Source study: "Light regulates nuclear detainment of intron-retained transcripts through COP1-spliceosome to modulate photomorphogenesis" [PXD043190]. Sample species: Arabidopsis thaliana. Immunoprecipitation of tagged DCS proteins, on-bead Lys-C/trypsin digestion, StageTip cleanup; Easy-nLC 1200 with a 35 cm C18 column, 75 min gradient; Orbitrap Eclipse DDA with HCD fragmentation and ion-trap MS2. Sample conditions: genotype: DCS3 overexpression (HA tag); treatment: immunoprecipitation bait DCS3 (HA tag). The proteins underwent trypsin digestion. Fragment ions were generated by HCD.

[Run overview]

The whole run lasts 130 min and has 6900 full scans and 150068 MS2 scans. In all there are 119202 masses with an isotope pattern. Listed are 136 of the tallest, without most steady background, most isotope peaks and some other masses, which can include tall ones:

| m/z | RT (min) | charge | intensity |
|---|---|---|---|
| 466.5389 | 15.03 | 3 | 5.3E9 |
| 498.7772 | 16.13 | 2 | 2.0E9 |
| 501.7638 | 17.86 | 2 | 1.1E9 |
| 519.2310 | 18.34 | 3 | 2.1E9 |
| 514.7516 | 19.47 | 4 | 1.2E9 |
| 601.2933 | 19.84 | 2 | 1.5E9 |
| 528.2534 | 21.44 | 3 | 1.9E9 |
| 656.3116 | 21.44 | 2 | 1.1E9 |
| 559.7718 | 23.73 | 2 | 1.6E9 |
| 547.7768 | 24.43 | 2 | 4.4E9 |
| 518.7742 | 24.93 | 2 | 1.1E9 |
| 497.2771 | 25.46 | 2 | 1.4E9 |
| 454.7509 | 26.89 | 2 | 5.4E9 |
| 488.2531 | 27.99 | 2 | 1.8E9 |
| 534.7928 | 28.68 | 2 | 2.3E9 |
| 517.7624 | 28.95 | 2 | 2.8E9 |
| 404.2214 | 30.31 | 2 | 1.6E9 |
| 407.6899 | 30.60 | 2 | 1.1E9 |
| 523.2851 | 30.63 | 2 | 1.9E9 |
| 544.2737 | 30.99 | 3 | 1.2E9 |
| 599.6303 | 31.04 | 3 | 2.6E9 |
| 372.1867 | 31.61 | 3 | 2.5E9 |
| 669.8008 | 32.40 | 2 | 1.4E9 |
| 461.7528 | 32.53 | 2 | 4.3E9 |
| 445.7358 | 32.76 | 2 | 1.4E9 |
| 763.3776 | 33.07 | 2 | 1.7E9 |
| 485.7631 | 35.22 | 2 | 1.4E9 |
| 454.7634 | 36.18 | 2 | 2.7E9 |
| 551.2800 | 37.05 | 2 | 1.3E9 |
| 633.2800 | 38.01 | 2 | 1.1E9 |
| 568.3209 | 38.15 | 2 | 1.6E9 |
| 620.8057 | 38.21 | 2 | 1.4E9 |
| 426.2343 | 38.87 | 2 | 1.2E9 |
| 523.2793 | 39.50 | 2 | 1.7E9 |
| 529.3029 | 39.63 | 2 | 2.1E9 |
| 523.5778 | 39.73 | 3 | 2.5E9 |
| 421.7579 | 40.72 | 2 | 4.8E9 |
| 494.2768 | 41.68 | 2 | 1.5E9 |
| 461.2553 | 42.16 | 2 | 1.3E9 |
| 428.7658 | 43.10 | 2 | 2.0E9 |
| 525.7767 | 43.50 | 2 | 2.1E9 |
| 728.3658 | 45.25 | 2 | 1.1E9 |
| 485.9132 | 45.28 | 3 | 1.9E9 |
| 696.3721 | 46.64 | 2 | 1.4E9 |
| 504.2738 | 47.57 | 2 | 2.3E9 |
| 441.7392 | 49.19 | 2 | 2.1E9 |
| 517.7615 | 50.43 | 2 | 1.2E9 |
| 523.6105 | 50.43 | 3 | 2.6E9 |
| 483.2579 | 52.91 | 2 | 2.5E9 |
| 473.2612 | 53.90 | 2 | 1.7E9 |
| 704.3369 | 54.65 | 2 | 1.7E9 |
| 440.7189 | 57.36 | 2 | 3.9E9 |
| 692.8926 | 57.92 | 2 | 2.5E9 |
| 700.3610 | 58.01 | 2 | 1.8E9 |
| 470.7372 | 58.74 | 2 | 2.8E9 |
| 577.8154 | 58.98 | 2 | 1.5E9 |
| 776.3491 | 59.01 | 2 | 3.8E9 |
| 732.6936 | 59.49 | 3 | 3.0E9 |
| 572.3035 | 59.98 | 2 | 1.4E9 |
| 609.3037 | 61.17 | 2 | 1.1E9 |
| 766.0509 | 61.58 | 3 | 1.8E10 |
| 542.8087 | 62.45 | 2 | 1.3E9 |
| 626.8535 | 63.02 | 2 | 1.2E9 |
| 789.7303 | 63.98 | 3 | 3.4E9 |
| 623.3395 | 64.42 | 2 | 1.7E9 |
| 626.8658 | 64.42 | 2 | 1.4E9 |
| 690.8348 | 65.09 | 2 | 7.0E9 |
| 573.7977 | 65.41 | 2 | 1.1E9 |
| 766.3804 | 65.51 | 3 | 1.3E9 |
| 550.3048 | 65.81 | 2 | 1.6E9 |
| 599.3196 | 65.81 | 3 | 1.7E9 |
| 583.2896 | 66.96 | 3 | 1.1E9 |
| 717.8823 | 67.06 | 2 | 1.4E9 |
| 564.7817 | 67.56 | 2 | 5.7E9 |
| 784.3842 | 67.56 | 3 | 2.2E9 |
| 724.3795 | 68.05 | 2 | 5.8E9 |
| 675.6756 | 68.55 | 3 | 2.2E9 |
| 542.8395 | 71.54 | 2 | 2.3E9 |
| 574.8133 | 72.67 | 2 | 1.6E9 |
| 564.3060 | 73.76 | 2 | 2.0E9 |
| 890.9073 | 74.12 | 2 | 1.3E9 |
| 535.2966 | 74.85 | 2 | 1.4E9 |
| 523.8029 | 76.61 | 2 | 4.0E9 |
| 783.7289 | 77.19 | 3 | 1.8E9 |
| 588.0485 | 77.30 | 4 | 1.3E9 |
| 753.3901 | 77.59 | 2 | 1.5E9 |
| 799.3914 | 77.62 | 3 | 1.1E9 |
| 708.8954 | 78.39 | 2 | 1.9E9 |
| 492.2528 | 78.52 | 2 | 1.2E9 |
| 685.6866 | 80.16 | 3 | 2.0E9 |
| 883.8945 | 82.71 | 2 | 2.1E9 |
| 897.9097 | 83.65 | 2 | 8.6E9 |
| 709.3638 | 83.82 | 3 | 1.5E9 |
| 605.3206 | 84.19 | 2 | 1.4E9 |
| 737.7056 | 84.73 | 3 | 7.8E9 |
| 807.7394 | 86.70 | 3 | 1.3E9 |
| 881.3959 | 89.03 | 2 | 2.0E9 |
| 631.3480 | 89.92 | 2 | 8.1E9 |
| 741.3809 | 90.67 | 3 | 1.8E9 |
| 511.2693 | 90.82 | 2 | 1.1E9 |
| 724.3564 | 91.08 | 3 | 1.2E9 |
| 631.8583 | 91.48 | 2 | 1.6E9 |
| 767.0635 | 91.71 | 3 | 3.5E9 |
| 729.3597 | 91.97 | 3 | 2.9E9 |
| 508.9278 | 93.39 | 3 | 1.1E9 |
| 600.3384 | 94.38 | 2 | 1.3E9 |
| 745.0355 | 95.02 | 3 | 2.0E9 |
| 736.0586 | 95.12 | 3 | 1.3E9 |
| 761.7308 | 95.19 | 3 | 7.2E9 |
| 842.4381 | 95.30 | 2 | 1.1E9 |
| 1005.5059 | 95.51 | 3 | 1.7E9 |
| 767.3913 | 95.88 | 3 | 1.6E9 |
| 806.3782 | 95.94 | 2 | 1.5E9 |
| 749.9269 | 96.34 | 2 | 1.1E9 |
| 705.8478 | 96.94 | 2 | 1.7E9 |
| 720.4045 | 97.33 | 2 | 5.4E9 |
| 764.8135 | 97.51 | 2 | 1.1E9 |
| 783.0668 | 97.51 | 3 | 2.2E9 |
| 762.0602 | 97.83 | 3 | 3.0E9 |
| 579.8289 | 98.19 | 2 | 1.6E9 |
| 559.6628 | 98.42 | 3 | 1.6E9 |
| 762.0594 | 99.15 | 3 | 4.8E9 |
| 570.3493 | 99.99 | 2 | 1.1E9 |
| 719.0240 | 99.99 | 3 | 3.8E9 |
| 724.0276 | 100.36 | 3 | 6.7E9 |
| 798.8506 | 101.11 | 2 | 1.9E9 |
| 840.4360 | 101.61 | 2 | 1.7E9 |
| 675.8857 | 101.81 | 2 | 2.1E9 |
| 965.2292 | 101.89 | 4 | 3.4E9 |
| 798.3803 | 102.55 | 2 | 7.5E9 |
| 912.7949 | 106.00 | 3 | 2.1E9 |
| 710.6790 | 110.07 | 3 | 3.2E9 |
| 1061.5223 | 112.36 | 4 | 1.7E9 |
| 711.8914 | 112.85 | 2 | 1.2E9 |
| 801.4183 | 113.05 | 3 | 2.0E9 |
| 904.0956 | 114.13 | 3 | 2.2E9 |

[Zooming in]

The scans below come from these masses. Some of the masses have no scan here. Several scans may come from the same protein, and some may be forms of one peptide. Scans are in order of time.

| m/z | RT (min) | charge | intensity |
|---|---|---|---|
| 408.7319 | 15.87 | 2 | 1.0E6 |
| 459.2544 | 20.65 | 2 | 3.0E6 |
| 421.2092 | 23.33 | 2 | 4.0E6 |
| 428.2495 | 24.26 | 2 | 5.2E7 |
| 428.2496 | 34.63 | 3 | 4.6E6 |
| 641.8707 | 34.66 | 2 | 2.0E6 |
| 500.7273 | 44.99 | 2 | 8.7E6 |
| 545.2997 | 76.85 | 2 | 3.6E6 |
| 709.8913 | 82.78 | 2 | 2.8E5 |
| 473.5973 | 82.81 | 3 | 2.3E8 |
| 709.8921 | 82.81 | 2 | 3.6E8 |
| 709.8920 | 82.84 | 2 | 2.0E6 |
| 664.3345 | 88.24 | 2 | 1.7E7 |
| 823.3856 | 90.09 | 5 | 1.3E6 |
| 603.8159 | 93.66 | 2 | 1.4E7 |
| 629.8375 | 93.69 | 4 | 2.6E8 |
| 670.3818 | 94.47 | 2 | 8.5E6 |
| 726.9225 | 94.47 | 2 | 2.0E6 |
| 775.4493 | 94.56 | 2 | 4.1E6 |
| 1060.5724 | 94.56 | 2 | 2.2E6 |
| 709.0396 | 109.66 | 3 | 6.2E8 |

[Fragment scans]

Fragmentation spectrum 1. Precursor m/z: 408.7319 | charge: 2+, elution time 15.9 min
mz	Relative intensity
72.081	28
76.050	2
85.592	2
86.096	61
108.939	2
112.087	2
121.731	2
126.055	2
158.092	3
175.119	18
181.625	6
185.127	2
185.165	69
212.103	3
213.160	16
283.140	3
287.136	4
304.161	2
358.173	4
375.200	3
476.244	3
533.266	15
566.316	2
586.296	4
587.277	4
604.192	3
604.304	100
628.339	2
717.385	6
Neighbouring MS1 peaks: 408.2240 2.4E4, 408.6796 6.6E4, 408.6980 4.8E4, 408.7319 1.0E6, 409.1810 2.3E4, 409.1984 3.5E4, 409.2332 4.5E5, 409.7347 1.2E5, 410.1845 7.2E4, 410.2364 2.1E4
Ranking:
1. VIAGTAER (99%)
Fragment annotation: y1+ = 175.119 | y2+ = 304.161 | y3+ = 375.200 | y4+ = 476.244 | y5+ = 533.266 | y6+ = 604.304 | y7+ = 717.385 | b2+ = 213.160 | y1-NH3+ = 158.092 | y2-NH3+ = 287.136 | y3-NH3+ = 358.173 | y6-H2O+ = 586.296 | y6-NH3+ = 587.277 | a2+ = 185.165 | internal-IA = 185.127 | imm V = 72.081 | imm L/I = 86.096 | imm R-NH3 = 112.087

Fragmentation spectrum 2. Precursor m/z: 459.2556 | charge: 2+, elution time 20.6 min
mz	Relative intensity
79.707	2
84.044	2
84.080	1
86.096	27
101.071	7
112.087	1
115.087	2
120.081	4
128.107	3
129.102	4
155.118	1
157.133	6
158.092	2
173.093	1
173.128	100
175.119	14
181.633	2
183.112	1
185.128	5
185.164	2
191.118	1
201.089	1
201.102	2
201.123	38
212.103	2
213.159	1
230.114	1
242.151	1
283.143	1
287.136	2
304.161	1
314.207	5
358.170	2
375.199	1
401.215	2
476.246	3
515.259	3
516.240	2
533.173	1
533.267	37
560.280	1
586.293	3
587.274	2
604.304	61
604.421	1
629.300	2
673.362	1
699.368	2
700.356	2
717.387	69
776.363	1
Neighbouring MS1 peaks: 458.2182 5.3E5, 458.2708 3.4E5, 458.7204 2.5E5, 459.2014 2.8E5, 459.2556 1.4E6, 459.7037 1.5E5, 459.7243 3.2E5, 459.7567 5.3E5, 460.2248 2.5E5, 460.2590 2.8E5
Relative to scan 1, the neutral mass is about 101.05 Da heavier. Shared peaks include that scan's y1+, y2+, y3+, y4+, y5+, y6+ and y7+. Shifted by that mass: that scan's b2+ to 314.207 (b3+ here).
Ranking:
1. TVIAGTAER (99%)
Fragment annotation: y1+ = 175.119 | y2+ = 304.161 | y3+ = 375.199 | y4+ = 476.246 | y5+ = 533.267 | y6+ = 604.304 | y7+ = 717.387 | b2+ = 201.123 | b3+ = 314.207 | y1-NH3+ = 158.092 | y2-NH3+ = 287.136 | y3-NH3+ = 358.170 | y4-NH3++ = 230.114 | y5-H2O+ = 515.259 | y5-NH3+ = 516.240 | y6-H2O+ = 586.293 | y6-NH3+ = 587.274 | y7-NH3+ = 700.356 | b2-H2O+ = 183.112 | a2+ = 173.128 | internal-IA-CO = 157.133 | internal-TA = 173.093 | internal-IA = 185.128 | internal-VI-CO = 185.164 | internal-AE = 201.089 | internal-VI = 213.159 | internal-IAG = 242.151 | imm E-H2O = 84.044 | imm L/I = 86.096 | imm R-NH3 = 112.087

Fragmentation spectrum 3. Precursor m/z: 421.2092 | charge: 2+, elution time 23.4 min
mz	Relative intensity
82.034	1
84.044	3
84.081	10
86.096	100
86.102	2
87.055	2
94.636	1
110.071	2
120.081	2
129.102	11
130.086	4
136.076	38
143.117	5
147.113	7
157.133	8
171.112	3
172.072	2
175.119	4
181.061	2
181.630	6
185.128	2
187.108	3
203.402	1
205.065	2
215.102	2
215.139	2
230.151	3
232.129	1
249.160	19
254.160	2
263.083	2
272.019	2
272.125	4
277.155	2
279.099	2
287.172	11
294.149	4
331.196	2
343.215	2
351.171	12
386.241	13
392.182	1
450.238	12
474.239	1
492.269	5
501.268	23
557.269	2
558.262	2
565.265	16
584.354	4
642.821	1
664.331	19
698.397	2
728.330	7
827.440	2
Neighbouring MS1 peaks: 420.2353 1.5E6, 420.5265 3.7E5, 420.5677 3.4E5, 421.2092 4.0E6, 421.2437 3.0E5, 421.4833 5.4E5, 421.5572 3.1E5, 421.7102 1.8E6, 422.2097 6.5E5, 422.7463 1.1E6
Ranking:
1. IYDVGM[Oxidation]K (99%)
Fragment annotation: y1+ = 147.113 | y2+ = 294.149 | y3+ = 351.171 | y4+ = 450.238 | y5+ = 565.265 | y6+ = 728.330 | b2+ = 277.155 | b3+ = 392.182 | y1-H2O+ = 129.102 | y1-NH3+ = 130.086 | y2-CH4SO+ = 230.151 | y3-CH4SO+ = 287.172 | y4-CH4SO+ = 386.241 | y5-CH4SO+ = 501.268 | y6-CH4SO+ = 664.331 | a2+ = 249.160 | internal-DV-CO = 187.108 | internal-GM[Oxidation] = 205.065 | internal-DV = 215.102 | internal-DVG = 272.125 | internal-YD = 279.099 | imm K-NH3 = 84.081 | imm L/I = 86.096 | imm Y = 136.076

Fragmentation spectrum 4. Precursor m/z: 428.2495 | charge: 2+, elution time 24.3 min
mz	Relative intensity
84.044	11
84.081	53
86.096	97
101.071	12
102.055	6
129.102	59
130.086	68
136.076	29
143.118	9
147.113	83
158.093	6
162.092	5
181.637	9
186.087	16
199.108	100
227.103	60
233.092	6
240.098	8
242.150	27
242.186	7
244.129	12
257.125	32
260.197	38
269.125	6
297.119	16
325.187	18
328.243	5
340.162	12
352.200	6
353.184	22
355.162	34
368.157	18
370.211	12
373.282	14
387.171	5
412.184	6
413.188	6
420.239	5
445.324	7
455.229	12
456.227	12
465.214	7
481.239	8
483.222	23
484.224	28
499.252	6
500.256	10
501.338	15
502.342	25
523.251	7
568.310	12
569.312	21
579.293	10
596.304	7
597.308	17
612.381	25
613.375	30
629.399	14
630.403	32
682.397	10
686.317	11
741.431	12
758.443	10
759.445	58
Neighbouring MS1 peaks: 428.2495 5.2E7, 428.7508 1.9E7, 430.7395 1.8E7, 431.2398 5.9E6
Ranking:
1. PEQGALLK (99%)
Fragment annotation: y1+ = 147.113 | y2+ = 260.197 | y3+ = 373.282 | y5+ = 501.338 | y6+ = 629.399 | y7+ = 758.443 | b2+ = 227.103 | b3+ = 355.162 | b4+ = 412.184 | b5+ = 483.222 | b6+ = 596.304 | y1-H2O+ = 129.102 | y1-NH3+ = 130.086 | y2-H2O+ = 242.186 | b5-H2O+ = 465.214 | a2+ = 199.108 | a5+ = 455.229 | a6+ = 568.310 | internal-QG-CO = 158.093 | internal-QG = 186.087 | internal-GAL = 242.150 | internal-QGA = 257.125 | internal-QGAL = 370.211 | imm E-H2O = 84.044 | imm K-NH3 = 84.081 | imm L/I = 86.096 | imm Q = 101.071 | imm E = 102.055

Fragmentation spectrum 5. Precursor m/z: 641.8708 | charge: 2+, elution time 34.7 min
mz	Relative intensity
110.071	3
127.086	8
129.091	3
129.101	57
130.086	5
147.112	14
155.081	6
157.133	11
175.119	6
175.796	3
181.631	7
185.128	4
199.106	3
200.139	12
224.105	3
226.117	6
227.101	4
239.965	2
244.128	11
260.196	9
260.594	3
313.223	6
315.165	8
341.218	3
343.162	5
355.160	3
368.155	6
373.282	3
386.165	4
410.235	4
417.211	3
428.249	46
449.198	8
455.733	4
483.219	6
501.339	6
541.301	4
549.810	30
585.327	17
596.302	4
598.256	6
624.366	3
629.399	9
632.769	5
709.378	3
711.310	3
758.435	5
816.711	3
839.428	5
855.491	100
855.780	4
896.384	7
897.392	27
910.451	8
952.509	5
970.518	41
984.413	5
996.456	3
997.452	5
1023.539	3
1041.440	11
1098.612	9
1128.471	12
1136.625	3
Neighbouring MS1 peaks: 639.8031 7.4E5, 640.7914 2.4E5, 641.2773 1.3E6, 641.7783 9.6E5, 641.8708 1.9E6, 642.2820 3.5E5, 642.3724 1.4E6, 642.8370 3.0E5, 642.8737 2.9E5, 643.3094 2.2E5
Compared with scan 4, the neutral mass is about 427.24 Da heavier. The peaks in common include scan 4's y1+, y2+, y3+, y5+, y6+ and y7+. Shifted by that mass: scan 4's b4+ to 839.428 (b8+ here), b5+ to 910.451 (b9+ here), b6+ to 1023.539 (b10+ here).
Ranking:
1. LAKDPEQGALLK (99%)
Fragment annotation: y1+ = 147.112 | y2+ = 260.196 | y3+ = 373.282 | y5+ = 501.339 | y6+ = 629.399 | y7+ = 758.435 | y8+ = 855.491 | y9+ = 970.518 | y10+ = 1098.612 | y10++ = 549.810 | y11++ = 585.327 | b2+ = 185.128 | b3+ = 313.223 | b4+ = 428.249 | b8+ = 839.428 | b9+ = 910.451 | b9++ = 455.733 | b10+ = 1023.539 | b11+ = 1136.625 | y1-H2O+ = 129.101 | y1-NH3+ = 130.086 | y9-H2O+ = 952.509 | y10-NH3++ = 541.301 | b4-H2O+ = 410.235 | a2+ = 157.133 | internal-PE-CO = 199.106 | internal-AK = 200.139 | internal-PE = 227.101 | internal-KD = 244.128 | internal-AKD = 315.165 | internal-PEQ = 355.160 | internal-EQGA = 386.165 | internal-PEQGA = 483.219 | internal-PEQGAL = 596.302

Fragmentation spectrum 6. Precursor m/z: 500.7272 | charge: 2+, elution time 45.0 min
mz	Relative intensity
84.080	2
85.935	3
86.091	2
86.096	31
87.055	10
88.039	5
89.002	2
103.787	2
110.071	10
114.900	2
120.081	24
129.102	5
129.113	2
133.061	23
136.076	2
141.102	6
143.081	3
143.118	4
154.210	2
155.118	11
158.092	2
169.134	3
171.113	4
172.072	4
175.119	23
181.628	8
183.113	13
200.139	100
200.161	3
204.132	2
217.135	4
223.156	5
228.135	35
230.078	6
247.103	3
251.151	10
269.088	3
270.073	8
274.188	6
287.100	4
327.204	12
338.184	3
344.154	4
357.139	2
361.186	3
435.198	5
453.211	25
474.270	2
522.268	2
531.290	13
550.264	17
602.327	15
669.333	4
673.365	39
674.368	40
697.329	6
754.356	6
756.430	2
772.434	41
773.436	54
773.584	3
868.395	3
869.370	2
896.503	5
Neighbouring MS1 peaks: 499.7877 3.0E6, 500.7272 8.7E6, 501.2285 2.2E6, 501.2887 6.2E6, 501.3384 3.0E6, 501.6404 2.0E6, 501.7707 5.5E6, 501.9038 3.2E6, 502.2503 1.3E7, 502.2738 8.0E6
Ranking:
1. HLSDPFGNN (99%)
Fragment annotation: y1+ = 133.061 | y2+ = 247.103 | b2+ = 251.151 | b3+ = 338.184 | b4+ = 453.211 | b5+ = 550.264 | b6+ = 697.329 | b7+ = 754.356 | b8+ = 868.395 | y2-NH3+ = 230.078 | y3-NH3+ = 287.100 | b4-H2O+ = 435.198 | a2+ = 223.156 | a5+ = 522.268 | a6+ = 669.333 | imm L/I = 86.096 | imm N = 87.055 | imm D = 88.039 | imm H = 110.071 | imm F = 120.081

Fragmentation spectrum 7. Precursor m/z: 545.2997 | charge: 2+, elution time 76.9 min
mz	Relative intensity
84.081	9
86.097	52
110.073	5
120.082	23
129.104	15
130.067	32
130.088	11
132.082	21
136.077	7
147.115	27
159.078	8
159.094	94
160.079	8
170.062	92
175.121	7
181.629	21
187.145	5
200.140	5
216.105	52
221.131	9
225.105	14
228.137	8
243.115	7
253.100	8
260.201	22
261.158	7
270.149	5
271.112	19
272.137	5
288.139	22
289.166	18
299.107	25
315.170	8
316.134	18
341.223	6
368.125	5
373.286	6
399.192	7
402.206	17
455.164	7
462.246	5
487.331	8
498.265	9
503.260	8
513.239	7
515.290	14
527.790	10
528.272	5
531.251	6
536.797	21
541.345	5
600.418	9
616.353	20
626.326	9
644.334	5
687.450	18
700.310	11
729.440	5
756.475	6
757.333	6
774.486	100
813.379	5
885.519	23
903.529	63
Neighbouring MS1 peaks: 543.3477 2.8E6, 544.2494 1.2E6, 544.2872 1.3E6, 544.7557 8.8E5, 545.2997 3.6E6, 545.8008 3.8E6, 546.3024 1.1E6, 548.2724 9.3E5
Ranking:
1. WESSLNILK (99%)
Fragment annotation: y1+ = 147.115 | y2+ = 260.201 | y3+ = 373.286 | y4+ = 487.331 | y5+ = 600.418 | y6+ = 687.450 | y7+ = 774.486 | y8+ = 903.529 | b2+ = 316.134 | y1-H2O+ = 129.104 | y1-NH3+ = 130.088 | y7-H2O+ = 756.475 | y8-H2O+ = 885.519 | b6-NH3+ = 700.310 | a2+ = 288.139 | prec-NH3++ = 536.797 | internal-LN-CO = 200.140 | internal-LN = 228.137 | internal-SLN = 315.170 | internal-LNI = 341.223 | internal-SSLN = 402.206 | imm K-NH3 = 84.081 | imm L/I = 86.097 | imm W = 159.094

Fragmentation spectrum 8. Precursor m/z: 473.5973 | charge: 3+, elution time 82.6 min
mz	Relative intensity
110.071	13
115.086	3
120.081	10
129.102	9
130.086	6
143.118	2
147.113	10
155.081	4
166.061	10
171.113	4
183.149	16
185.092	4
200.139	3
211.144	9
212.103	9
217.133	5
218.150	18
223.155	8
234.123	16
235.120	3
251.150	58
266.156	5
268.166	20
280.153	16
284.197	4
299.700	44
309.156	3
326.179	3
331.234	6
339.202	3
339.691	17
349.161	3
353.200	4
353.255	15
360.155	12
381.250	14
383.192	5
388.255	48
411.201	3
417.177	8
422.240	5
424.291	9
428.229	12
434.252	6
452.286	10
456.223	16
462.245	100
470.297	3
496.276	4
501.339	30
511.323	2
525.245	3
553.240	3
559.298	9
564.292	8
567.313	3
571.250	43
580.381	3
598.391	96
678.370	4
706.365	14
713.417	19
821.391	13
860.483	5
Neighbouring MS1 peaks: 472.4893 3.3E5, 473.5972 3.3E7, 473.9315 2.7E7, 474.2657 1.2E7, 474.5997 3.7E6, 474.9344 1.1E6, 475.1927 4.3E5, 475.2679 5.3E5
Ranking:
1. LHPGGPFDPLGLAK (99%)
Fragment annotation: y1+ = 147.113 | y2+ = 218.150 | y3+ = 331.234 | y4+ = 388.255 | y5+ = 501.339 | y6+ = 598.391 | y6++ = 299.700 | y7+ = 713.417 | y8+ = 860.483 | b2+ = 251.150 | b5+ = 462.245 | b6+ = 559.298 | b6++ = 280.153 | b7+ = 706.365 | b8+ = 821.391 | b8++ = 411.201 | y1-H2O+ = 129.102 | y1-NH3+ = 130.086 | y2-H2O+ = 200.139 | a2+ = 223.155 | a5+ = 434.252 | a7+ = 678.370 | internal-LG-CO = 143.118 | internal-PG = 155.081 | internal-LG = 171.113 | internal-PL-CO = 183.149 | internal-PL = 211.144 | internal-PGG = 212.103 | internal-HP = 235.120 | internal-PLG = 268.166 | internal-LGL = 284.197 | internal-PGGP = 309.156 | internal-HPGG = 349.161 | internal-PFD = 360.155 | internal-PLGL = 381.250 | internal-DPLG = 383.192 | internal-GPFD = 417.177 | internal-PLGLA = 452.286 | internal-PGGPF = 456.223 | internal-PGGPFD = 571.250 | imm H = 110.071 | imm F = 120.081

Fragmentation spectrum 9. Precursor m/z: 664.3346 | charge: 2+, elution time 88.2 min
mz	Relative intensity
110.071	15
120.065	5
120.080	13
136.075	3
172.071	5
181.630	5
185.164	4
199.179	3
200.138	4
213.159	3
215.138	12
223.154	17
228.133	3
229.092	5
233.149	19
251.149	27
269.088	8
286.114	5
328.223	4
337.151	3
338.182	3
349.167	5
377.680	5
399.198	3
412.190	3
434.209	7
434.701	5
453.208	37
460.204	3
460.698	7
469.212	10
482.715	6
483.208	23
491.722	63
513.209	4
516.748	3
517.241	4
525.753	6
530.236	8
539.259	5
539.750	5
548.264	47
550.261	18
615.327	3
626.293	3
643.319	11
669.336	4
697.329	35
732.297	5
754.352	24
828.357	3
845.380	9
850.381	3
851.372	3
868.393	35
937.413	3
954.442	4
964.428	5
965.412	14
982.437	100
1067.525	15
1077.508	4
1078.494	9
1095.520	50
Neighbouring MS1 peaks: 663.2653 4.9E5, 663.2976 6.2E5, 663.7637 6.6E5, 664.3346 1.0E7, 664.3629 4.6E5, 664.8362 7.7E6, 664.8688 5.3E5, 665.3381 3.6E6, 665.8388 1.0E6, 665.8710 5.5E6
Against scan 6, the neutral mass is about 327.21 Da heavier. Shared peaks include scan 6's b2+, b3+, b4+, b5+, b6+, b7+ and b8+.
Ranking:
1. HLSDPFGNNLLT (99%)
Fragment annotation: y1+ = 120.065 | y2+ = 233.149 | b2+ = 251.149 | b3+ = 338.182 | b4+ = 453.208 | b5+ = 550.261 | b6+ = 697.329 | b6++ = 349.167 | b7+ = 754.352 | b7++ = 377.680 | b8+ = 868.393 | b8++ = 434.701 | b9+ = 982.437 | b9++ = 491.722 | b10+ = 1095.520 | b10++ = 548.264 | y2-H2O+ = 215.138 | y3-H2O+ = 328.223 | b8-H2O+ = 850.381 | b8-NH3+ = 851.372 | b9-H2O+ = 964.428 | b9-NH3+ = 965.412 | b9-H2O++ = 482.715 | b9-NH3++ = 483.208 | b10-NH3+ = 1078.494 | b10-H2O++ = 539.259 | b10-NH3++ = 539.750 | a2+ = 223.154 | a6+ = 669.336 | a9+ = 954.442 | a10+ = 1067.525 | internal-GN = 172.071 | internal-NL-CO = 200.138 | internal-NL = 228.133 | internal-NN = 229.092 | internal-GNN = 286.114 | internal-GNNL = 399.198 | internal-PFGNN = 530.236 | internal-PFGNNL = 643.319 | imm H = 110.071 | imm F = 120.080

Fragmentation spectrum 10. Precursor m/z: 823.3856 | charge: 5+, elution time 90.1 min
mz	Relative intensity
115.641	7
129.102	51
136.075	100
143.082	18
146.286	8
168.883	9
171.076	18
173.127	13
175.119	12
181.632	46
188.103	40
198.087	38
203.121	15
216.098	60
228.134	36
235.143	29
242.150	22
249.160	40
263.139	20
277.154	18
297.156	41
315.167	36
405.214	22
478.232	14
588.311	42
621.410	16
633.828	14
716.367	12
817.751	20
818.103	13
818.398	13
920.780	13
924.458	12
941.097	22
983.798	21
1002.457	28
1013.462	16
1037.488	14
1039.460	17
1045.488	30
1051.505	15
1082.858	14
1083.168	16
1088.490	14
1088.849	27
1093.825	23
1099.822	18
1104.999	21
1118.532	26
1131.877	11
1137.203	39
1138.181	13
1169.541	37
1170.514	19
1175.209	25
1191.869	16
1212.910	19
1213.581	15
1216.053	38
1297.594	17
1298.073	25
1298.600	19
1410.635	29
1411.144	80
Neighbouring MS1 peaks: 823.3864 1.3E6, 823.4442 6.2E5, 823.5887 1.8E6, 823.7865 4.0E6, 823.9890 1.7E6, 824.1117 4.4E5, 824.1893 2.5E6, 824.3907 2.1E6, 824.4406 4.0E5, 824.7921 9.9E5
Ranking: unidentified

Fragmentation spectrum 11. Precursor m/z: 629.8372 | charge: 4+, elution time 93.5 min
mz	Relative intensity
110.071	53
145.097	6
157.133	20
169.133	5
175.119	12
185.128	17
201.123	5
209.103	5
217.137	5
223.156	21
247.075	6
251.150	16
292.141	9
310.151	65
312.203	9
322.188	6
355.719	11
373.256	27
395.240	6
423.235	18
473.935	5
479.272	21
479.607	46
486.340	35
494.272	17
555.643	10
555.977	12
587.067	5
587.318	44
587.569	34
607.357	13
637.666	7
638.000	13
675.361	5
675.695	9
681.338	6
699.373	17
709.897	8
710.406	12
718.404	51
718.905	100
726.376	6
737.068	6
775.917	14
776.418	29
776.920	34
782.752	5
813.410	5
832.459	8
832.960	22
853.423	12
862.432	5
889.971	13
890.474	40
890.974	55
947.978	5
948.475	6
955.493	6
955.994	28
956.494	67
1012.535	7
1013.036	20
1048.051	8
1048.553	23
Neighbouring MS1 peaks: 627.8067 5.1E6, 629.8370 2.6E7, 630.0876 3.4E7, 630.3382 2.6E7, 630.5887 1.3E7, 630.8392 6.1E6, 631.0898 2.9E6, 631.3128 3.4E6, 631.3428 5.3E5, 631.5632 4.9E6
Ranking: no reliable match

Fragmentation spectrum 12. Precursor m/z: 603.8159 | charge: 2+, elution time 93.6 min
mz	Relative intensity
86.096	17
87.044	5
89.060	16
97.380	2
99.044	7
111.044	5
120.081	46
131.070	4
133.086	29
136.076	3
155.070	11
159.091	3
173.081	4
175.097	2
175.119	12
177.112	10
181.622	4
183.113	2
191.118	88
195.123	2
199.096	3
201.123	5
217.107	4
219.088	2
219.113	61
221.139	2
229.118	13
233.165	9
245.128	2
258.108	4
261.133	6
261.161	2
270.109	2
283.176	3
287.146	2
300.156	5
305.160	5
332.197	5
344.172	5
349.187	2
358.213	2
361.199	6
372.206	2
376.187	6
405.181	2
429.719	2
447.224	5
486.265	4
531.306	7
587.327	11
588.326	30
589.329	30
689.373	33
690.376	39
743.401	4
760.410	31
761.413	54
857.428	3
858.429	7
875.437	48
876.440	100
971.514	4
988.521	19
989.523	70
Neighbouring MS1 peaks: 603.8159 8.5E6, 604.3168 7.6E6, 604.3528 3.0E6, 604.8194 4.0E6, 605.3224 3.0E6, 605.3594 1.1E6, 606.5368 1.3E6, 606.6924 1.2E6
Ranking:
1. AFLDATGGLWR (99%)
Fragment annotation: y1+ = 175.119 | y2+ = 361.199 | y4+ = 531.306 | y5+ = 588.326 | y6+ = 689.373 | y7+ = 760.410 | y8+ = 875.437 | y9+ = 988.521 | b2+ = 219.113 | b3+ = 332.197 | b4+ = 447.224 | y2-NH3+ = 344.172 | y8-H2O+ = 857.428 | a2+ = 191.118 | internal-LD-CO = 201.123 | internal-LD = 229.118 | internal-FL-CO = 233.165 | internal-FL = 261.161 | internal-LDA = 300.156 | internal-FLD = 376.187 | imm L/I = 86.096 | imm F = 120.081 | imm W = 159.091

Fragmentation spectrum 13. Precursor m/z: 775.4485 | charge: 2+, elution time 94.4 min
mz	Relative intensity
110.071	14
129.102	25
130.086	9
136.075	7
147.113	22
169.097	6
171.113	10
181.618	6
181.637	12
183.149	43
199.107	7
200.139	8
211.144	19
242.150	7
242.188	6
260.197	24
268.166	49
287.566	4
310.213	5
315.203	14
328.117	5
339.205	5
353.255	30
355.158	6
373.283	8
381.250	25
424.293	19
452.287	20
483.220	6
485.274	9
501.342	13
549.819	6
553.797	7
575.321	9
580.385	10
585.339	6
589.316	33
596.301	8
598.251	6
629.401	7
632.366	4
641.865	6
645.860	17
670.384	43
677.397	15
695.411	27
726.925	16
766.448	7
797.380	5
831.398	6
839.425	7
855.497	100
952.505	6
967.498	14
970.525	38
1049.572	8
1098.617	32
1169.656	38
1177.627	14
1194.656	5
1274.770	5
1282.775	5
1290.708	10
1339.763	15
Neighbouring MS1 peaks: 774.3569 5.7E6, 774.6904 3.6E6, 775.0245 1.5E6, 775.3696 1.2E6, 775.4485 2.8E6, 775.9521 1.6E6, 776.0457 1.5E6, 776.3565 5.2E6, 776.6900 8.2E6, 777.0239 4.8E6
Compared with scan 5, the neutral mass is about 267.16 Da heavier. Recurring here: that scan's y3+, y5+, y6+, y8+, y9+, y10+, y10++ and y11++. Shifted by that mass, divided by the ion's charge: scan 5's b2+ to 452.287 (b5+ here), b3+ to 580.385 (b6+ here), b4+ to 695.411 (b7+ here), b9+ to 1177.627 (b12+ here), b9++ to 589.316 (b12++ here).
Ranking:
1. PLGLAKDPEQGALLK (99%)
Fragment annotation: y1+ = 147.113 | y2+ = 260.197 | y3+ = 373.283 | y5+ = 501.342 | y6+ = 629.401 | y8+ = 855.497 | y9+ = 970.525 | y10+ = 1098.617 | y10++ = 549.819 | y11+ = 1169.656 | y11++ = 585.339 | y12++ = 641.865 | y13+ = 1339.763 | y13++ = 670.384 | y14++ = 726.925 | b2+ = 211.144 | b3+ = 268.166 | b4+ = 381.250 | b5+ = 452.287 | b6+ = 580.385 | b7+ = 695.411 | b10+ = 1049.572 | b11++ = 553.797 | b12+ = 1177.627 | b12++ = 589.316 | b13+ = 1290.708 | b13++ = 645.860 | y1-H2O+ = 129.102 | y1-NH3+ = 130.086 | y2-H2O+ = 242.188 | y9-H2O+ = 952.505 | b7-H2O+ = 677.397 | b7-H2O++ = 339.205 | a2+ = 183.149 | a4+ = 353.255 | a5+ = 424.293 | prec-H2O++ = 766.448 | internal-LG = 171.113 | internal-AK = 200.139 | internal-GLA = 242.150 | internal-PEQGA = 483.220 | internal-PEQGAL = 596.301

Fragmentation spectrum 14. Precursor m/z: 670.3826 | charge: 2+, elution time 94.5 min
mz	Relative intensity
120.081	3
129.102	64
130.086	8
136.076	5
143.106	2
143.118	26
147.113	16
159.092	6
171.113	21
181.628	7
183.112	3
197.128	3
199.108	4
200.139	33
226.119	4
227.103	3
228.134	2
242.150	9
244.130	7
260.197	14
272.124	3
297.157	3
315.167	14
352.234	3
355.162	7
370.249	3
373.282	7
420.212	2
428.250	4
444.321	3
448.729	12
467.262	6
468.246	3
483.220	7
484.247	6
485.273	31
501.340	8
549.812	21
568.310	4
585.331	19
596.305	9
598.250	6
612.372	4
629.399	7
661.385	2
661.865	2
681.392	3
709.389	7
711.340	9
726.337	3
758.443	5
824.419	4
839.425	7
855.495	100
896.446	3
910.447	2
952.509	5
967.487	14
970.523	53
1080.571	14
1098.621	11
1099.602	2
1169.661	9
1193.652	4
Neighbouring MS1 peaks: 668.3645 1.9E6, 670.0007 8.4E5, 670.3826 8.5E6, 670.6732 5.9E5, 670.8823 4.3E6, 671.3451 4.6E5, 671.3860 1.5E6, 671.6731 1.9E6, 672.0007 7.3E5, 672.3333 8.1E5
Compared with scan 5, the neutral mass is about 57.02 Da heavier. Recurring here: scan 5's y5+, y6+, y7+, y8+, y9+, y10+, y10++ and y11++. Shifted by that mass: scan 5's b2+ to 242.150 (b3+ here), b3+ to 370.249 (b4+ here), b4+ to 485.273 (b5+ here), b8+ to 896.446 (b9+ here), b9+ to 967.487 (b10+ here).
Ranking:
1. GLAKDPEQGALLK (99%)
Fragment annotation: y1+ = 147.113 | y2+ = 260.197 | y3+ = 373.282 | y4+ = 444.321 | y5+ = 501.340 | y6+ = 629.399 | y7+ = 758.443 | y8+ = 855.495 | y8++ = 428.250 | y9+ = 970.523 | y10+ = 1098.621 | y10++ = 549.812 | y11+ = 1169.661 | y11++ = 585.331 | b2+ = 171.113 | b3+ = 242.150 | b4+ = 370.249 | b5+ = 485.273 | b8+ = 839.425 | b9+ = 896.446 | b9++ = 448.729 | b10+ = 967.487 | b10++ = 484.247 | b11+ = 1080.571 | b12+ = 1193.652 | y1-H2O+ = 129.102 | y1-NH3+ = 130.086 | y6-NH3+ = 612.372 | y9-H2O+ = 952.509 | b4-H2O+ = 352.234 | b5-H2O+ = 467.262 | b5-NH3+ = 468.246 | a2+ = 143.118 | prec-H2O++ = 661.385 | prec-NH3++ = 661.865 | internal-PE-CO = 199.108 | internal-AK = 200.139 | internal-PE = 227.103 | internal-KD = 244.130 | internal-AKD = 315.167 | internal-PEQ = 355.162 | internal-PEQGA = 483.220 | internal-PEQGAL = 596.305

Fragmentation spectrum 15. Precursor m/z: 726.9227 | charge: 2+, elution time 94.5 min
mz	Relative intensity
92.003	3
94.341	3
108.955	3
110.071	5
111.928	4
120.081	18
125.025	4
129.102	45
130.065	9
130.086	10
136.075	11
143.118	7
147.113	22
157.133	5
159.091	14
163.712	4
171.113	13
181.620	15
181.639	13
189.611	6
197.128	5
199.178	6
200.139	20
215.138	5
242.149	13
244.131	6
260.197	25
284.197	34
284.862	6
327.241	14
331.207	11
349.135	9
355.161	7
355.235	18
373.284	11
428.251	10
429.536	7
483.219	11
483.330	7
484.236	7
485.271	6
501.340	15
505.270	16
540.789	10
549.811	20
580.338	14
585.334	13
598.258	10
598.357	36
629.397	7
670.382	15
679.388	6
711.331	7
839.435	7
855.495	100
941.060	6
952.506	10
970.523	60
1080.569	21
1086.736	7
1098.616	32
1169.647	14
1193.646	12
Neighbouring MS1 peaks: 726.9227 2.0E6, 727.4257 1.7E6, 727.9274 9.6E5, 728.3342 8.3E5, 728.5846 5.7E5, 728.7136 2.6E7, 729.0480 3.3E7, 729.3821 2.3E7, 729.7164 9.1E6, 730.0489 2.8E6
Relative to scan 13, the neutral mass is about 97.05 Da lighter. Shared peaks include that scan's y6+, y8+, y9+, y10+, y10++, y11+, y11++ and y13++. Shifted by that mass: that scan's b3+ to 171.113 (b2+ here), b4+ to 284.197 (b3+ here), b5+ to 355.235 (b4+ here), b6+ to 483.330 (b5+ here), b7+ to 598.357 (b6+ here).
Ranking:
1. LGLAKDPEQGALLK (99%)
Fragment annotation: y1+ = 147.113 | y2+ = 260.197 | y3+ = 373.284 | y5+ = 501.340 | y6+ = 629.397 | y8+ = 855.495 | y8++ = 428.251 | y9+ = 970.523 | y10+ = 1098.616 | y10++ = 549.811 | y11+ = 1169.647 | y11++ = 585.334 | y13++ = 670.382 | b2+ = 171.113 | b3+ = 284.197 | b4+ = 355.235 | b5+ = 483.330 | b6+ = 598.357 | b9+ = 952.506 | b10++ = 505.270 | b11+ = 1080.569 | b11++ = 540.789 | b12+ = 1193.646 | y1-H2O+ = 129.102 | y1-NH3+ = 130.086 | b6-H2O+ = 580.338 | a2+ = 143.118 | a4+ = 327.241 | internal-AK = 200.139 | internal-GLA = 242.149 | internal-KD = 244.131 | internal-PEQ = 355.161 | internal-PEQGA = 483.219

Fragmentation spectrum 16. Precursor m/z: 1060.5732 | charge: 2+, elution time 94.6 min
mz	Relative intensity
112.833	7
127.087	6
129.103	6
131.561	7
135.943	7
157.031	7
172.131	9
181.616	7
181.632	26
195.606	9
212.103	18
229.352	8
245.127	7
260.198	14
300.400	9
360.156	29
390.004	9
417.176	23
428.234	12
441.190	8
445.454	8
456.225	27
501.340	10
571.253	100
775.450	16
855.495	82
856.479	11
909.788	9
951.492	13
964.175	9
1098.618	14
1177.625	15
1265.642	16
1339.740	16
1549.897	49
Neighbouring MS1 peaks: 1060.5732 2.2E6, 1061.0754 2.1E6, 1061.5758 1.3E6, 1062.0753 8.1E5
Against scan 13, this peptide measures about 570.25 Da heavier. The two peak together, so the shorter may have broken off the longer in the ion source. Shared peaks include that scan's y2+, y5+, y8+ and y10+. Moved by the same mass: scan 13's b4+ to 951.492 (b10+ here).
Ranking:
1. PGGPFDPLGLAKDPEQGALLK (90%)
Fragment annotation: y2+ = 260.198 | y5+ = 501.340 | y8+ = 855.495 | y10+ = 1098.618 | y15+ = 1549.897 | y15++ = 775.450 | b3+ = 212.103 | b5+ = 456.225 | b6+ = 571.253 | b10+ = 951.492 | y1-H2O+ = 129.103 | a2+ = 127.087 | internal-PF = 245.127 | internal-PFD = 360.156 | internal-GPFD = 417.176

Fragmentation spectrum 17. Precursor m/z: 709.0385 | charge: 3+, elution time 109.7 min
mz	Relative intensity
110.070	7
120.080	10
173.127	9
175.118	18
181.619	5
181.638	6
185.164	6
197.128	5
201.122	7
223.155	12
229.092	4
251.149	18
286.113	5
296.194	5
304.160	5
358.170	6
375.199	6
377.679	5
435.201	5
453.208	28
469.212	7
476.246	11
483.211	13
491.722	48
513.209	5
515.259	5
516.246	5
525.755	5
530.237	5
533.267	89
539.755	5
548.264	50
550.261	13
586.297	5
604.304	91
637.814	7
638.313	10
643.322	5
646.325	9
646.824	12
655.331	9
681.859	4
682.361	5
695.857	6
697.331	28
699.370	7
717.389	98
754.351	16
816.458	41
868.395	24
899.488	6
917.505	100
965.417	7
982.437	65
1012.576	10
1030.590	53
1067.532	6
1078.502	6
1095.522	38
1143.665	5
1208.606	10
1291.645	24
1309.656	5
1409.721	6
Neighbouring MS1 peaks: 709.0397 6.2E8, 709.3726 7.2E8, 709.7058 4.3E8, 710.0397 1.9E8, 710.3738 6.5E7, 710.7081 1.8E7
Compared with scan 9, this peptide measures about 797.44 Da heavier. The peaks in common include scan 9's b6+, b7+, b7++, b8+, b9+, b9++, b10+ and b10++. Moved by the same mass: scan 9's y1+ to 917.505 (y9+ here), y2+ to 1030.590 (y10+ here).
Ranking:
1. HLSDPFGNNLLTVIAGTAER (99%)
Fragment annotation: y1+ = 175.118 | y2+ = 304.160 | y3+ = 375.199 | y4+ = 476.246 | y5+ = 533.267 | y6+ = 604.304 | y7+ = 717.389 | y8+ = 816.458 | y9+ = 917.505 | y10+ = 1030.590 | y11+ = 1143.665 | b2+ = 251.149 | b4+ = 453.208 | b5+ = 550.261 | b6+ = 697.331 | b7+ = 754.351 | b7++ = 377.679 | b8+ = 868.395 | b9+ = 982.437 | b9++ = 491.722 | b10+ = 1095.522 | b10++ = 548.264 | b11+ = 1208.606 | b12+ = 1309.656 | b12++ = 655.331 | y3-NH3+ = 358.170 | y5-H2O+ = 515.259 | y5-NH3+ = 516.246 | y6-H2O+ = 586.297 | y9-H2O+ = 899.488 | y10-H2O+ = 1012.576 | b4-H2O+ = 435.201 | b9-NH3+ = 965.417 | b9-NH3++ = 483.211 | b10-NH3+ = 1078.502 | b10-NH3++ = 539.755 | b12-H2O+ = 1291.645 | b12-H2O++ = 646.325 | b13-H2O++ = 695.857 | a2+ = 223.155 | a10+ = 1067.532 | internal-LS-CO = 173.127 | internal-LS = 201.122 | internal-NN = 229.092 | internal-GNN = 286.113 | internal-PFGNN = 530.237 | internal-PFGNNL = 643.322 | imm H = 110.070 | imm F = 120.080 | b12-H2O++ M+1 = 646.824

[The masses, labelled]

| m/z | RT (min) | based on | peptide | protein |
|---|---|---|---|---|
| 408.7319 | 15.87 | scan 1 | VIAGTAER | LHCB5 |
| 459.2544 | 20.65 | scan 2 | TVIAGTAER | LHCB5 |
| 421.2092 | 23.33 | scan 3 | IYDVGM[Oxidation]K | RPL10C (or a close relative) |
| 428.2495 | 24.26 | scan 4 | PEQGALLK | LHCB5 |
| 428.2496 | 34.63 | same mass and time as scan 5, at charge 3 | LAKDPEQGALLK | LHCB5 |
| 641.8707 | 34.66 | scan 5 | LAKDPEQGALLK | LHCB5 |
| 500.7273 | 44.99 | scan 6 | HLSDPFGNN | LHCB5 |
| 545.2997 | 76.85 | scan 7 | WESSLNILK | MSR2 |
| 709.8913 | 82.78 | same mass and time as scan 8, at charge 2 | LHPGGPFDPLGLAK | LHCB5 |
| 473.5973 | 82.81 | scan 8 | LHPGGPFDPLGLAK | LHCB5 |
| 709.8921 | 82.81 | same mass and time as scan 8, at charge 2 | LHPGGPFDPLGLAK | LHCB5 |
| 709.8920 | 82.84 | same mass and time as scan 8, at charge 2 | LHPGGPFDPLGLAK | LHCB5 |
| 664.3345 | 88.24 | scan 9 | HLSDPFGNNLLT | LHCB5 |
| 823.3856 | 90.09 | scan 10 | no label | - |
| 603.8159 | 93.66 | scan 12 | AFLDATGGLWR | FQR1 (or a close relative) |
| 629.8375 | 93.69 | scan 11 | no label | - |
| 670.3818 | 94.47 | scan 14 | GLAKDPEQGALLK | LHCB5 |
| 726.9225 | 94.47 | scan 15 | LGLAKDPEQGALLK | LHCB5 |
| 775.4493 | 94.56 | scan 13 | PLGLAKDPEQGALLK | LHCB5 |
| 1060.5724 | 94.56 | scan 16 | PGGPFDPLGLAKDPEQGALLK | LHCB5 |
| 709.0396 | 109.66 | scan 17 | HLSDPFGNNLLTVIAGTAER | LHCB5 |

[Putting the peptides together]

- Scans 1, 2, 4, 5, 6, 8, 9, 13, 14, 15, 16 and 17: 12 peptides of Chlorophyll a-b binding protein CP26, chloroplastic (LHCB5, Q9XF89). These scans cover residues 200-222 and 257-276 of its 280 residues.